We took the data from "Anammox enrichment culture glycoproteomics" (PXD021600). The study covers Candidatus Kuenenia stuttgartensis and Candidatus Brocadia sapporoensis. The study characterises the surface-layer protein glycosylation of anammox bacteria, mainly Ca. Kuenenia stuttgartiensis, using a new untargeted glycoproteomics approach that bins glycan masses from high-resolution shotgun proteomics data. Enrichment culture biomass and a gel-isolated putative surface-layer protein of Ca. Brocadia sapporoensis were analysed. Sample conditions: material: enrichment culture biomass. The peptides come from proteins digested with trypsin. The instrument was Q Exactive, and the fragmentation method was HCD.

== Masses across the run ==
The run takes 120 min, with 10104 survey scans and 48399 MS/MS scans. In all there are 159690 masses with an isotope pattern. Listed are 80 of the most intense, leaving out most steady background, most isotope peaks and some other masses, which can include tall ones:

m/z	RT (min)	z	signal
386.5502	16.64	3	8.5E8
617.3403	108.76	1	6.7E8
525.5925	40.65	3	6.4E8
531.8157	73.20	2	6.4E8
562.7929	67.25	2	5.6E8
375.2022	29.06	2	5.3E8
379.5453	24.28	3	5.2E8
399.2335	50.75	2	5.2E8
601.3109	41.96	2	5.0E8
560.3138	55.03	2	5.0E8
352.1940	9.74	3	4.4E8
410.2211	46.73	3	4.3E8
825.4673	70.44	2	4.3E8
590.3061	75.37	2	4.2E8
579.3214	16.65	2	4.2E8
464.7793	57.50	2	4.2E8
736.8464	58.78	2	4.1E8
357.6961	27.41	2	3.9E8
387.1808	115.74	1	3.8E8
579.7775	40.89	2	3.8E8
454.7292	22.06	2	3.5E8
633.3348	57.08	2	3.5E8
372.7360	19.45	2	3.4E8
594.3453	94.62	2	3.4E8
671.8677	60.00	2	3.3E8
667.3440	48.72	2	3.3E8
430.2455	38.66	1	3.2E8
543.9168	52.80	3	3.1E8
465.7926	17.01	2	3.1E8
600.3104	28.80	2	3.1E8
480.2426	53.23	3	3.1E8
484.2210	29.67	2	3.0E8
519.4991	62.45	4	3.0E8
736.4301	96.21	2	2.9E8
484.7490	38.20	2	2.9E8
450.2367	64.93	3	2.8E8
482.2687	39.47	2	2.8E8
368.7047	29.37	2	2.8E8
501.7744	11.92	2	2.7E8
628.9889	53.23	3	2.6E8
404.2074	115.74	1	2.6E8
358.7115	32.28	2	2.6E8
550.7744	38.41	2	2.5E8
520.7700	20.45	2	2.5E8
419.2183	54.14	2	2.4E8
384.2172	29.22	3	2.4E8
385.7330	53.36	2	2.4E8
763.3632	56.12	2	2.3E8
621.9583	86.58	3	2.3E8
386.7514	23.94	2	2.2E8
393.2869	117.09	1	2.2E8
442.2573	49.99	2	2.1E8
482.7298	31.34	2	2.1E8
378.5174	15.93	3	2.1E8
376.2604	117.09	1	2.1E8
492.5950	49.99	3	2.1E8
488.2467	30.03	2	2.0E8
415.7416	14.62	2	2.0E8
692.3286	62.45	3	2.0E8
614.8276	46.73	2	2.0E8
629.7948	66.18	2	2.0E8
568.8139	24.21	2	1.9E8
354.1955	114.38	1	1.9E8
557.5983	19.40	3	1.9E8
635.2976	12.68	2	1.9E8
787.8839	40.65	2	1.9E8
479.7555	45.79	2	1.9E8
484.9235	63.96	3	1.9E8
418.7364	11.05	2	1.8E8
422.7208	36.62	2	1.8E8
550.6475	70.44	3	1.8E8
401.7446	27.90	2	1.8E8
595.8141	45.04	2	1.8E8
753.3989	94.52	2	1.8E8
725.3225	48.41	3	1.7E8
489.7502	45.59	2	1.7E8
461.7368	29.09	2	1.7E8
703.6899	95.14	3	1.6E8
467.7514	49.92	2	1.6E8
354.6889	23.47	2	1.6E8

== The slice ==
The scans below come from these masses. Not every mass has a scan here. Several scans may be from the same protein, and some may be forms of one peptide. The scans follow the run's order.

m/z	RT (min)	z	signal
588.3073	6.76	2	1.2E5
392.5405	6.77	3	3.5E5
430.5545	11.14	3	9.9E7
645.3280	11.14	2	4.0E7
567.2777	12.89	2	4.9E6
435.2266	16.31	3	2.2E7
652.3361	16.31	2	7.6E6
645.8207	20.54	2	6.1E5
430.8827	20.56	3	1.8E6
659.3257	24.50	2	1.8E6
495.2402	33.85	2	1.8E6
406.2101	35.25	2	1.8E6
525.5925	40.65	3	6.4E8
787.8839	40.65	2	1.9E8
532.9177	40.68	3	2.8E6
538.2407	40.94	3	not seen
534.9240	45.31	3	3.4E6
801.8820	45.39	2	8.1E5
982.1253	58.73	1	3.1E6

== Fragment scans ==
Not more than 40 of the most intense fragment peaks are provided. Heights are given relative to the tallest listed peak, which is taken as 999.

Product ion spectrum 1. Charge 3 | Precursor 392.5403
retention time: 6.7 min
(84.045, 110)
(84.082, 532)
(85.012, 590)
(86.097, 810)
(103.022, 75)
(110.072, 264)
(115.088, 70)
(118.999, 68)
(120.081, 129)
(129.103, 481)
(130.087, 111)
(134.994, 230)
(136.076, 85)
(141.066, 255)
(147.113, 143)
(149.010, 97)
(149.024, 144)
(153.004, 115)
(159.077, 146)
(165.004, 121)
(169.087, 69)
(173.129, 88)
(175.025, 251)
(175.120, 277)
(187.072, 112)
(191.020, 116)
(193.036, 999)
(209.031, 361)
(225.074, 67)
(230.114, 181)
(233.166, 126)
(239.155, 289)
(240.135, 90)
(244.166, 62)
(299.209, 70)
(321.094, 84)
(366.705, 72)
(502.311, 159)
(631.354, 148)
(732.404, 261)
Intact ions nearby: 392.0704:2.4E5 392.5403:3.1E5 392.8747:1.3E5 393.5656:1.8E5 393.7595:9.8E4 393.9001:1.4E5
Best candidate: ADGSLTEAQKR
P(correct): 99%
Runners-up: none close
Source protein: Hydrazine synthase subunit gamma (kuste2860, Q1Q0T3, Kuenenia stuttgartiensis)
Matched peaks:
84.045	Imm-E-H2O
84.082	Imm-K-NH3
86.097	Imm-L/I
159.077	a2
175.120	y1
187.072	b2
366.705	y6++
502.311	y4
631.354	y5
732.404	y6

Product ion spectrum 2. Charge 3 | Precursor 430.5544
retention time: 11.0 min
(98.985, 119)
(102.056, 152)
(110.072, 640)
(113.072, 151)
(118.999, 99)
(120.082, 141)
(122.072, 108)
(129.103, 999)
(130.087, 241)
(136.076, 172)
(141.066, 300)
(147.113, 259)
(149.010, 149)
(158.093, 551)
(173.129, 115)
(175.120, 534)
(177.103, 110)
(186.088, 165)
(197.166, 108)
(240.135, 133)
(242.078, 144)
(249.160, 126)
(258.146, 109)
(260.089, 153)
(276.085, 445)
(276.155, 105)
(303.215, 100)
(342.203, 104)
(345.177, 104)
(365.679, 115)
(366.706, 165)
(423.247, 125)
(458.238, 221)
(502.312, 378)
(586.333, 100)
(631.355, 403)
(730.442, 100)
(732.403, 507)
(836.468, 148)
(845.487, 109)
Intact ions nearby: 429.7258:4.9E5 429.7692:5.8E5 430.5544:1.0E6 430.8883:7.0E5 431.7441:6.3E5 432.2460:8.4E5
Compared with scan 1, the neutral mass is about 114.04 Da heavier. The peaks in common include scan 1's y1, y4, y5, y6 and y6++.
Best candidate: NADGSLTEAQKR
P(correct): 99%
Runners-up: none close
Source protein: Hydrazine synthase subunit gamma (kuste2860, Q1Q0T3, Kuenenia stuttgartiensis)
Matched peaks:
102.056	Imm-E
158.093	a2
175.120	y1
186.088	b2
240.135	internal GSL-H2O
242.078	internal DGS-H2O
258.146	internal GSL
260.089	internal DGS
303.215	y2
366.706	y6++
423.247	y7++
502.312	y4
631.355	y5
732.403	y6
845.487	y7

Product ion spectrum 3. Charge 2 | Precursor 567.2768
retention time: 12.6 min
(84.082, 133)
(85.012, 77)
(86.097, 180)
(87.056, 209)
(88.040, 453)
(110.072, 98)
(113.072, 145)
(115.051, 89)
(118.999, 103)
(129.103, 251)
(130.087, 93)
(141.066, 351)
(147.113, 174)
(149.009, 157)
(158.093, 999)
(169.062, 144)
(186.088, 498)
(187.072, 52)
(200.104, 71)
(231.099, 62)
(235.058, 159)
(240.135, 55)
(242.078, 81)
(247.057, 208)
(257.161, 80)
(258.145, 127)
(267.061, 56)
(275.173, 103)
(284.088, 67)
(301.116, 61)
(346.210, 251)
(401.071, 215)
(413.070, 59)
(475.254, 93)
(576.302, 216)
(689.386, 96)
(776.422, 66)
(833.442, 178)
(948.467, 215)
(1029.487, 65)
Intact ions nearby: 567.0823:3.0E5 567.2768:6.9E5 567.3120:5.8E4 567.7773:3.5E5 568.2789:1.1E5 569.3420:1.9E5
Compared with scan 2, this peptide measures about 156.10 Da lighter. The peaks in common include scan 2's b2. Shifted by that mass: scan 2's y2 to 147.113 (y1 here), y4 to 346.210 (y3 here), y5 to 475.254 (y4 here), y6 to 576.302 (y5 here), y7 to 689.386 (y6 here).
Best candidate: NADGSLTEAQK
P(correct): 99%
Runners-up: none close
Source protein: Hydrazine synthase subunit gamma (kuste2860, Q1Q0T3, Kuenenia stuttgartiensis)
Matched peaks:
84.082	Imm-K-NH3
86.097	Imm-L/I
87.056	a1
88.040	Imm-D
129.103	y1-H2O
130.087	y1-NH3
147.113	y1
158.093	a2
169.062	b2-NH3
186.088	b2
187.072	internal AD
200.104	internal AQ
231.099	internal TE
257.161	y2-H2O
258.145	y2-NH3
275.173	y2
284.088	b3-NH3
301.116	b3
346.210	y3
475.254	y4
576.302	y5
689.386	y6
776.422	y7
833.442	y8
948.467	y9

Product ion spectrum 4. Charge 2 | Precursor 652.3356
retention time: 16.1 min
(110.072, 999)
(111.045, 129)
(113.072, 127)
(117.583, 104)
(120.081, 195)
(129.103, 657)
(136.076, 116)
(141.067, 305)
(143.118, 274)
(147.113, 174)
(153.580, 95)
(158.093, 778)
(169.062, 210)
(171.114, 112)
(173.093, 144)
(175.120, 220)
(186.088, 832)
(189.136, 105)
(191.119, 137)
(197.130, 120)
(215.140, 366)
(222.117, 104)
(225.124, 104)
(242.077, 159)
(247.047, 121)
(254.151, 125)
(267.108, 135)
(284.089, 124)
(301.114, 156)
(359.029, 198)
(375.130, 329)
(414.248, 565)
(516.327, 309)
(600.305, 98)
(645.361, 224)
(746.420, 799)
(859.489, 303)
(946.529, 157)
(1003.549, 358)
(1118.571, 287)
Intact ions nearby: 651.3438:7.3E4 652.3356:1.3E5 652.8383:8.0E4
Relative to scan 2, the neutral mass is about 14.02 Da heavier. Recurring here: scan 2's b2 and y1. Moved by the same mass: scan 2's y4 to 516.327, y5 to 645.361, y6 to 746.420, y7 to 859.489.
Best candidate: NADGSLTEAQK[Methyl]R
P(correct): 60%
Runners-up: NADGSLTEAQKR[Methyl] (20%); NADGSLTE[Methyl]AQKR (5%)
Source protein: Hydrazine synthase subunit gamma (kuste2860, Q1Q0T3, Kuenenia stuttgartiensis)
Matched peaks for the first candidate:
158.093	a2
169.062	b2-NH3
175.120	y1
186.088	b2
197.130	internal LT-H2O
215.140	internal LT
284.089	b3-NH3
301.114	b3
516.327	y4
645.361	y5
746.420	y6
859.489	y7
946.529	y8
1003.549	y9
1118.571	y10

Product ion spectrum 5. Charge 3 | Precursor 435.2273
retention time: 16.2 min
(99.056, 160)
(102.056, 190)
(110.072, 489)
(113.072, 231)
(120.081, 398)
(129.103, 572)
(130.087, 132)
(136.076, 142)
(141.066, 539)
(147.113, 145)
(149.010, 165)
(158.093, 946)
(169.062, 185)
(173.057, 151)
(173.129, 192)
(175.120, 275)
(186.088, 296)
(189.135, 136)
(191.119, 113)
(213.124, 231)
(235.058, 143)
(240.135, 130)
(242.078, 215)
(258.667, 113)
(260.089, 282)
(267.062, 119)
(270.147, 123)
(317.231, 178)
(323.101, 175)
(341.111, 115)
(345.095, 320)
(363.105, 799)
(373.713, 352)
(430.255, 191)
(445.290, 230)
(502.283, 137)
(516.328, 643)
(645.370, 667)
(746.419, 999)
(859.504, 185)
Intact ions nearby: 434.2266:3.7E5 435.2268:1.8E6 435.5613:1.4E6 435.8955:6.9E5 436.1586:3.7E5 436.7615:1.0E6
Relative to scan 2, the neutral mass is about 14.02 Da heavier. Recurring here: that scan's b2 and y1. Shifted by that mass, divided by the ion's charge: that scan's y2 to 317.231, y4 to 516.328, y5 to 645.370, y6 to 746.419, y6++ to 373.713.
Best candidate: NADGSLTEAQK[Methyl]R
P(correct): 65%
Runners-up: NADGSLTEAQKR[Methyl] (25%)
Source protein: Hydrazine synthase subunit gamma (kuste2860, Q1Q0T3, Kuenenia stuttgartiensis)
Matched peaks for the first candidate:
102.056	Imm-E
158.093	a2
169.062	b2-NH3
173.057	internal DG
175.120	y1
186.088	b2
242.078	internal DGS-H2O
258.667	y4++
260.089	internal DGS
317.231	y2
341.111	b4-NH3
373.713	y6++
430.255	y7++
445.290	y3
502.283	y9++
516.328	y4
645.370	y5
746.419	y6
859.504	y7

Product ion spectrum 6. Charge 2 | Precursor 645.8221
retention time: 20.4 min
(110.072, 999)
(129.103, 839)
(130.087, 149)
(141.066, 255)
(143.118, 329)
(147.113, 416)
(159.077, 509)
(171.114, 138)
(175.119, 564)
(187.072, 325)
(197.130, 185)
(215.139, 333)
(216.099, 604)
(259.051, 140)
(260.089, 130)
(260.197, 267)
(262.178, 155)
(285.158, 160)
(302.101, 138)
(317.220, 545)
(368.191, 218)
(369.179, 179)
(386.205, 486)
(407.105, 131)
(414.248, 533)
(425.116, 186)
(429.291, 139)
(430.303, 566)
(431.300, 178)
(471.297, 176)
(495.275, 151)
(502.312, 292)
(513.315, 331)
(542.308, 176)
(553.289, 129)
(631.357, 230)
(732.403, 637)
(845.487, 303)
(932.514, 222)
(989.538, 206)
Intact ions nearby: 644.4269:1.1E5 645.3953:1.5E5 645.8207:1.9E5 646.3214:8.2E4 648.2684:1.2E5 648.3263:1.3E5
Against scan 2, the neutral mass is about 0.99 Da heavier. The peaks in common include scan 2's y1, y4, y5, y6 and y7. Moved by the same mass: that scan's b2 to 187.072.
Best candidate: N[Deamidated]ADGSLTEAQKR
P(correct): 98%
Runners-up: none close
Source protein: Hydrazine synthase subunit gamma (kuste2860, Q1Q0T3, Kuenenia stuttgartiensis)
Matched peaks:
159.077	a2
175.119	y1
187.072	b2
260.089	internal DGS
302.101	b3
414.248	y3-NH3
495.275	y9++
502.312	y4
631.357	y5
732.403	y6
845.487	y7
932.514	y8
989.538	y9

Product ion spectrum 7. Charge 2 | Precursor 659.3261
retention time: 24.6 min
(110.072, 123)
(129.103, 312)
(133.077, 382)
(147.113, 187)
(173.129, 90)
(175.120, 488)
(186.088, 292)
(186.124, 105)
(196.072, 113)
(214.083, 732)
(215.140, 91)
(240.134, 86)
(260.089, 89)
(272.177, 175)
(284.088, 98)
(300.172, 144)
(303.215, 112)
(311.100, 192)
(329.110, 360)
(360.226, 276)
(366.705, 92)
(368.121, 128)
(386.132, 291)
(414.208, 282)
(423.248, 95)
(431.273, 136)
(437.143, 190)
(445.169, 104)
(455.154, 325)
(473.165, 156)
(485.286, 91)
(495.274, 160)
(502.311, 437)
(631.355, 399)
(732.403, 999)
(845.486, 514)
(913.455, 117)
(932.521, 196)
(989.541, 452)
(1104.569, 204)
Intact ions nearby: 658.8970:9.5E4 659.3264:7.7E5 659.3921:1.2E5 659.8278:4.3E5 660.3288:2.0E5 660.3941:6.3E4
Against scan 2, this peptide measures about 28.00 Da heavier. Recurring here: that scan's y1, y2, y4, y5, y6, y6++, y7 and y7++. Shifted by that mass: scan 2's b2 to 214.083.
Best candidate: [Formyl]-NADGSLTEAQKR
P(correct): 90%
Runners-up: none close
Source protein: Hydrazine synthase subunit gamma (kuste2860, Q1Q0T3, Kuenenia stuttgartiensis)
Matched peaks:
175.120	y1
186.088	a2
196.072	b2-H2O
214.083	b2
215.140	internal LT
260.089	internal DGS
303.215	y2
311.100	b3-H2O
329.110	b3
366.705	y6++
368.121	b4-H2O
386.132	b4
423.248	y7++
431.273	y3
445.169	a5
455.154	b5-H2O
473.165	b5
485.286	y4-NH3
495.274	y9++
502.311	y4
631.355	y5
732.403	y6
845.486	y7
932.521	y8
989.541	y9
1104.569	y10

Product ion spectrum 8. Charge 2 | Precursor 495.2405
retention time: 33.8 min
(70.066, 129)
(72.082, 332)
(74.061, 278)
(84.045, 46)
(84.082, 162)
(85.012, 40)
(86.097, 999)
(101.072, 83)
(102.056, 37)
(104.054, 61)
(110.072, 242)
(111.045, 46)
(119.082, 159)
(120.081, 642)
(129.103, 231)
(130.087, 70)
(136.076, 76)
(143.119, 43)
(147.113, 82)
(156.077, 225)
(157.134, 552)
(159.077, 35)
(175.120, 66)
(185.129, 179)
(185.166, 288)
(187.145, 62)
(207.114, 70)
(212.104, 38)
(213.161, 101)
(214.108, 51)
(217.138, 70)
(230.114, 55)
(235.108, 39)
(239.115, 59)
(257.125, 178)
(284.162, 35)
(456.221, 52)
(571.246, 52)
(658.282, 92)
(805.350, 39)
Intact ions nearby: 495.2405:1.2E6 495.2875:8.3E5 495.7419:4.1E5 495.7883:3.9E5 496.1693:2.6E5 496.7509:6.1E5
Best candidate: ALFSDAQTH
P(correct): 99%
Runners-up: none close
Source protein: Hydrazine synthase subunit gamma (kuste2860, Q1Q0T3, Kuenenia stuttgartiensis)
Matched peaks:
74.061	Imm-T
84.045	Imm-Q-NH3
86.097	Imm-L/I
101.072	Imm-Q
110.072	Imm-H
120.081	Imm-F
156.077	y1
157.134	a2
185.129	b2
207.114	internal FS-CO
212.104	internal QT-H2O
230.114	internal QT
235.108	internal FS
239.115	y2-H2O
257.125	y2
456.221	y4
571.246	y5
658.282	y6
805.350	y7

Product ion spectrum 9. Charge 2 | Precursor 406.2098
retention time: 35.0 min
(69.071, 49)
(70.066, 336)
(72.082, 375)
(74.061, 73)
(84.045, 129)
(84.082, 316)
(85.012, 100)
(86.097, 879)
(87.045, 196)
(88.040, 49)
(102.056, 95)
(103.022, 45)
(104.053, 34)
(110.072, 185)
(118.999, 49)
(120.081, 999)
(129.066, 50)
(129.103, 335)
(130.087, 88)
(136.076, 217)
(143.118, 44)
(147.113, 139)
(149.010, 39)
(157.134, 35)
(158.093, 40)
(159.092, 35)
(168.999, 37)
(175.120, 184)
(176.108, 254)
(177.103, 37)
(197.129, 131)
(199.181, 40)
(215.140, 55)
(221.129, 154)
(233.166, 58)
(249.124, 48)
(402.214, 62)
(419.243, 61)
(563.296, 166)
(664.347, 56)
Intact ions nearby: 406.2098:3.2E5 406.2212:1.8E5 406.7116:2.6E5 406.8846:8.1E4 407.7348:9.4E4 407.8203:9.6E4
Best candidate: FTGSPFR
P(correct): 65%
Runners-up: none close
Source protein: Hydrazine synthase subunit gamma (kuste2860, Q1Q0T3, Kuenenia stuttgartiensis), if the peptide is right
Matched peaks:
70.066	Imm-P
74.061	Imm-T
120.081	Imm-F
158.093	y1-NH3
175.120	y1
221.129	a2
249.124	b2
402.214	y3-NH3
419.243	y3
563.296	y5
664.347	y6

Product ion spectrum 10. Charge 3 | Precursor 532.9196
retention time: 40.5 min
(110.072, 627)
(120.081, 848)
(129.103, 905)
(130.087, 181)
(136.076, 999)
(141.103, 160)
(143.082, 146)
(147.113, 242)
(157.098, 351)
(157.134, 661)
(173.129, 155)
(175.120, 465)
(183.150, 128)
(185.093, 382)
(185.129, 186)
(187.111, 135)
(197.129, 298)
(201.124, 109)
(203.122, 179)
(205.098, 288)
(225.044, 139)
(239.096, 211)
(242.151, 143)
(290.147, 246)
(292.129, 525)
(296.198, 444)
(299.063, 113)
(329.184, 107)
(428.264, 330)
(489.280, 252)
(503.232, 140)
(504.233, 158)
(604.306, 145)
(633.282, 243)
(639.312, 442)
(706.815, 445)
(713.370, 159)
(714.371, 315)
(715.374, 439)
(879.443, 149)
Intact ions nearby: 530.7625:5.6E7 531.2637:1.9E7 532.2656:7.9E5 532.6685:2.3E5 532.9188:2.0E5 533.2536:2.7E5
Best candidate: ALFSDAQTHDVGTGR with a sodium ion in place of a proton (+21.982 Da) (unlocalised)
P(correct): 40%
Runners-up: none close
Source protein: Hydrazine synthase subunit gamma (kuste2860, Q1Q0T3, Kuenenia stuttgartiensis), if the peptide is right
Matched peaks:
110.072	Imm-H
120.081	Imm-F
157.134	a2
175.120	y1
185.129	b2
489.280	y5
604.306	y6
633.282	y12++
706.815	y13++

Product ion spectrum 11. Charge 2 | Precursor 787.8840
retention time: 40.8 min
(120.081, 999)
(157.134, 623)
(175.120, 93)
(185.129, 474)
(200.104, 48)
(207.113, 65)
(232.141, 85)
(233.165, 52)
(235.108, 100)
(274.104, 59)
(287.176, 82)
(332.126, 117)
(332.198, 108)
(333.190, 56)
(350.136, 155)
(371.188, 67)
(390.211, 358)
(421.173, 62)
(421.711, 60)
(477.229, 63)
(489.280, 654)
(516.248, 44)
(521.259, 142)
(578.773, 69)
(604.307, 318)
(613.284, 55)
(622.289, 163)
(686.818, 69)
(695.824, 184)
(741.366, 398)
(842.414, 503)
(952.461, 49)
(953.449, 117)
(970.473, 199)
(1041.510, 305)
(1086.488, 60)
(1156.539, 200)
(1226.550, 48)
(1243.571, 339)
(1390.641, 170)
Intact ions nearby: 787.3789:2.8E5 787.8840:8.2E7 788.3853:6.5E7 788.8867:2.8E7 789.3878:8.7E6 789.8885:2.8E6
Against scan 8, the neutral mass is about 585.29 Da heavier. The peaks in common include scan 8's b2. Moved by the same mass: that scan's y1 to 741.366 (y7 here), y2 to 842.414 (y8 here), y4 to 1041.510 (y10 here), y5 to 1156.539 (y11 here), y6 to 1243.571 (y12 here).
Best candidate: ALFSDAQTHDVGTGR
P(correct): 99%
Runners-up: none close
Source protein: Hydrazine synthase subunit gamma (kuste2860, Q1Q0T3, Kuenenia stuttgartiensis)
Matched peaks:
120.081	Imm-F
157.134	a2
175.120	y1
185.129	b2
200.104	internal AQ
207.113	internal FS-CO
232.141	y2
235.108	internal FS
274.104	internal SDA
332.126	internal FSD-H2O
332.198	b3
333.190	y3
350.136	internal FSD
371.188	y7++
390.211	y4
421.173	internal FSDA
421.711	y8++
477.229	b9-H2O++
489.280	y5
516.248	b5-H2O
521.259	y10++
578.773	y11++
604.307	y6
613.284	b12-NH3++
622.289	y12++
686.818	y13-H2O++
695.824	y13++
741.366	y7
842.414	y8
952.461	y9-H2O
953.449	b9-H2O
970.473	y9
1041.510	y10
1086.488	b10
1156.539	y11
1226.550	y12-NH3
1243.571	y12
1390.641	y13

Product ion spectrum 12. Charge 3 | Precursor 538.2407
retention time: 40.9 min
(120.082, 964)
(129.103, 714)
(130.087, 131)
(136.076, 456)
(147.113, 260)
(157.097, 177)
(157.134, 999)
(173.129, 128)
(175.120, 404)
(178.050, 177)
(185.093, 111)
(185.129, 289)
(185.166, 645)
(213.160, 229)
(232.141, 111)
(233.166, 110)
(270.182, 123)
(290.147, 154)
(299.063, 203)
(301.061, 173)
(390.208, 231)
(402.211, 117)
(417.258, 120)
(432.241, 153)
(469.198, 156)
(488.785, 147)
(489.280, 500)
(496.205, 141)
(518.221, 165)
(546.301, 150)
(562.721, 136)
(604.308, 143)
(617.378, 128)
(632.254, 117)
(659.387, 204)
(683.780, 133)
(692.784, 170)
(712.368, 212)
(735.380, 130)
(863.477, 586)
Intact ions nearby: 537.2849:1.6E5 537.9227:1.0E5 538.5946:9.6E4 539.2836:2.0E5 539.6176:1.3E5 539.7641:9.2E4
Best candidate: ALFSDAQTHDVGTGR with a calcium ion in place of two protons (+37.947 Da) (unlocalised)
P(correct): 40%
Runners-up: none close
Source protein: Hydrazine synthase subunit gamma (kuste2860, Q1Q0T3, Kuenenia stuttgartiensis), if the peptide is right
Matched peaks:
120.082	Imm-F
157.134	a2
175.120	y1
185.129	b2
232.141	y2
390.208	y4
489.280	y5
496.205	b9-H2O++
562.721	b10++
604.308	y6
632.254	b12-NH3++

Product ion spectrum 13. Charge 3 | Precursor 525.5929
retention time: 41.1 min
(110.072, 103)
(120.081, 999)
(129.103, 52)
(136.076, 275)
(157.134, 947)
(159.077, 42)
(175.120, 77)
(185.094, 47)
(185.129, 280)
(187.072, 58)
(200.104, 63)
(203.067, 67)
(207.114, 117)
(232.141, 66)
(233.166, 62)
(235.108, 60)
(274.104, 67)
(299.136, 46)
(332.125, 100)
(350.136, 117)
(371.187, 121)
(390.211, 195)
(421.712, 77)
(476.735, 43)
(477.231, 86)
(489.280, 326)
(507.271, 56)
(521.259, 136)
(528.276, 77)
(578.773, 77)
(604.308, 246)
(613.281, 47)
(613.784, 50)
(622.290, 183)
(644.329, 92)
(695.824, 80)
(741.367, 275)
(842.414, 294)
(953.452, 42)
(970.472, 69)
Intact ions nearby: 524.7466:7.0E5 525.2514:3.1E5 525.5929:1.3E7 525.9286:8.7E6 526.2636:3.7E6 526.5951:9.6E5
Same neutral mass as scan 11, at another charge and at about the same time. The peaks in common include scan 11's y7++, y8, y8++, y9, y10++, y11++, y12++ and y13++.
Best candidate: ALFSDAQTHDVGTGR
P(correct): 99%
Runners-up: none close
Source protein: Hydrazine synthase subunit gamma (kuste2860, Q1Q0T3, Kuenenia stuttgartiensis)
Matched peaks:
110.072	Imm-H
120.081	Imm-F
157.134	a2
159.077	internal GT
175.120	y1
185.129	b2
187.072	internal DA
200.104	internal AQ
203.067	internal SD
207.114	internal FS-CO
232.141	y2
235.108	internal FS
274.104	internal SDA
332.125	internal FSD-H2O
350.136	internal FSD
371.187	y7++
390.211	y4
421.712	y8++
476.735	y9-H2O++
477.231	b9-H2O++
489.280	y5
521.259	y10++
578.773	y11++
604.308	y6
613.281	b12-NH3++
613.784	b12-NH3++ iso1
622.290	y12++
695.824	y13++
741.367	y7
842.414	y8
953.452	b9-H2O
970.472	y9

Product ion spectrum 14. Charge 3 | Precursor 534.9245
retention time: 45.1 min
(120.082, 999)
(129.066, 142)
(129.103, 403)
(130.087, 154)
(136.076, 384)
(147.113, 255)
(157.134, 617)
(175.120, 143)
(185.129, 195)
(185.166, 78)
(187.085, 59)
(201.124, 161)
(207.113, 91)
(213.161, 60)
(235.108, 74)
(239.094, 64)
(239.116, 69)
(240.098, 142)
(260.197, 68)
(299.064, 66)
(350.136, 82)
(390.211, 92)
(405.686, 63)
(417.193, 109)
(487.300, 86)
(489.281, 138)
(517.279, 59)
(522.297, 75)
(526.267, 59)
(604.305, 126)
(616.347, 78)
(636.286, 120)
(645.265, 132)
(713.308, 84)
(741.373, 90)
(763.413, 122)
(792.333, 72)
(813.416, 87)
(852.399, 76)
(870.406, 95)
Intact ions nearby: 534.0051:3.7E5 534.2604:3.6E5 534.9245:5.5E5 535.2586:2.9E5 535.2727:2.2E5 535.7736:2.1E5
Against scan 13, the neutral mass is about 27.99 Da heavier. Shared peaks include that scan's b2, y1, y4, y5, y6 and y7. Moved by the same mass, divided by the ion's charge: that scan's y8 to 870.406, y12++ to 636.286.
Best candidate: ALFSDAQT[Formyl]HDVGTGR
P(correct): 85%
Runners-up: ALFS[Formyl]DAQTHDVGTGR (5%)
Source protein: Hydrazine synthase subunit gamma (kuste2860, Q1Q0T3, Kuenenia stuttgartiensis)
Matched peaks for the first candidate:
120.082	Imm-F
157.134	a2
175.120	y1
185.129	b2
207.113	internal FS-CO
235.108	internal FS
350.136	internal FSD
390.211	y4
489.281	y5
604.305	y6
636.286	y12++
741.373	y7
852.399	y8-H2O
870.406	y8

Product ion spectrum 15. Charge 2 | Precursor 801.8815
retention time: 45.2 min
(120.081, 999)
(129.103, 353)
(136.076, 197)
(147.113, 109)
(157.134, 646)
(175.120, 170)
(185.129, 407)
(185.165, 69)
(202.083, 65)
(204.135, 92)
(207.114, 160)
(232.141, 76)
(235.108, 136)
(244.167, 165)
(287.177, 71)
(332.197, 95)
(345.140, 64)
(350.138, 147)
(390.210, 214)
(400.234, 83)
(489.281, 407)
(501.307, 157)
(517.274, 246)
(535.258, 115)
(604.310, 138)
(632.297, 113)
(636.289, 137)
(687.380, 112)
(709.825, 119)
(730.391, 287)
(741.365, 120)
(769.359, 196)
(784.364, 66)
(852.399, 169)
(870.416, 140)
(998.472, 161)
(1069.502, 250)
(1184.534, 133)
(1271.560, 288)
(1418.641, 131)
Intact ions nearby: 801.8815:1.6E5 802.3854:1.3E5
The same neutral mass as scan 14, in a different charge state and at about the same time. The peaks in common include that scan's b2, y1, y4, y5, y6, y7, y8 and y12++.
Best candidate: ALFSDAQT[Formyl]HDVGTGR
P(correct): 80%
Runners-up: none close
Source protein: Hydrazine synthase subunit gamma (kuste2860, Q1Q0T3, Kuenenia stuttgartiensis), if the peptide is right
Matched peaks:
120.081	Imm-F
157.134	a2
175.120	y1
185.129	b2
207.114	internal FS-CO
232.141	y2
235.108	internal FS
332.197	b3
350.138	internal FSD
390.210	y4
489.281	y5
535.258	y10++
604.310	y6
636.289	y12++
709.825	y13++
741.365	y7
852.399	y8-H2O
870.416	y8
998.472	y9
1069.502	y10
1184.534	y11
1271.560	y12
1418.641	y13

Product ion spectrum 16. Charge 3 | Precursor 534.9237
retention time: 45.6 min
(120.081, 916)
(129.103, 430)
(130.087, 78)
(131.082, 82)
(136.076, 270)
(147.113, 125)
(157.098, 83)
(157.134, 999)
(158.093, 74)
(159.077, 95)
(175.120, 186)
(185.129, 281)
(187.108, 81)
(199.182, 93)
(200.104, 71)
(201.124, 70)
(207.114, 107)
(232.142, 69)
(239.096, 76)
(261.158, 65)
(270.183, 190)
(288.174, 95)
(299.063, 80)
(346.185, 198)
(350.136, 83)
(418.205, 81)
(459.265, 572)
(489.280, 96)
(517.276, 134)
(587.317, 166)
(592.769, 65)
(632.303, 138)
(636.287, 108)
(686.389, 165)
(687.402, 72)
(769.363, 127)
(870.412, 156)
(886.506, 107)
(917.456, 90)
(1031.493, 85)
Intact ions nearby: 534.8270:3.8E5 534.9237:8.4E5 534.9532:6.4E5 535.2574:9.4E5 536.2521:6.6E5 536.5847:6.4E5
Same precursor as scan 14 and at about the same time. A modification may sit on another residue here, which would move the fragments between the two sites. Recurring here: that scan's b2, y1, y8 and y12++.
Best candidate: ALFSDAQTHDVGT[Formyl]GR
P(correct): 85%
Runners-up: none close
Source protein: Hydrazine synthase subunit gamma (kuste2860, Q1Q0T3, Kuenenia stuttgartiensis)
Matched peaks:
120.081	Imm-F
129.103	internal VG-CO
157.098	internal VG
157.134	a2
158.093	y1-NH3
175.120	y1
185.129	b2
200.104	internal AQ
232.142	y2
350.136	internal FSD
418.205	y4
517.276	y5
592.769	y11++
632.303	y6
636.287	y12++
769.363	y7
870.412	y8

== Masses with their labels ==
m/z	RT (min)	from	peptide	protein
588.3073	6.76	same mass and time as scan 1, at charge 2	ADGSLTEAQKR	kuste2860
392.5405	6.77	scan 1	ADGSLTEAQKR	kuste2860
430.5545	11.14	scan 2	NADGSLTEAQKR	kuste2860
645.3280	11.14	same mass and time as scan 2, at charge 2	NADGSLTEAQKR	kuste2860
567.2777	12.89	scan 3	NADGSLTEAQK	kuste2860
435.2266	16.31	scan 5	NADGSLTEAQK[Methyl]R (site uncertain)	kuste2860
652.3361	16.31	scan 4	NADGSLTEAQK[Methyl]R (site uncertain)	kuste2860
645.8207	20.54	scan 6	N[Deamidated]ADGSLTEAQKR	kuste2860
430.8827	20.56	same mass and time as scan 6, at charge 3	N[Deamidated]ADGSLTEAQKR	kuste2860
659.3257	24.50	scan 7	[Formyl]-NADGSLTEAQKR	kuste2860
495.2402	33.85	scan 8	ALFSDAQTH	kuste2860
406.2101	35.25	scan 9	FTGSPFR (uncertain)	kuste2860, if the peptide is right
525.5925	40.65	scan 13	ALFSDAQTHDVGTGR	kuste2860
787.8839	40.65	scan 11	ALFSDAQTHDVGTGR	kuste2860
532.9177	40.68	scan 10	ALFSDAQTHDVGTGR + a sodium ion in place of a proton (+21.982 Da) (site open) (only a guess)	kuste2860, if the peptide is right
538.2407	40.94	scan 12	ALFSDAQTHDVGTGR with a calcium ion in place of two protons (+37.947 Da); the site is not settled (only a guess)	kuste2860, if the peptide is right
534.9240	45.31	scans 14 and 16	ALFSDAQTHDVGT[Formyl]GR	kuste2860
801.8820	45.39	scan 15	ALFSDAQT[Formyl]HDVGTGR (uncertain)	kuste2860, if the peptide is right
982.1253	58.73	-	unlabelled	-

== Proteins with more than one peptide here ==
- Scans 1, 2, 3, 4, 5, 6, 7, 8, 11, 13, 14 and 16: 5 peptides of Hydrazine synthase subunit gamma (kuste2860, Q1Q0T3, Kuenenia stuttgartiensis). These scans cover residues 202-213 and 238-252 of its 353 residues. Scans 9, 10, 12 and 15 may belong here too.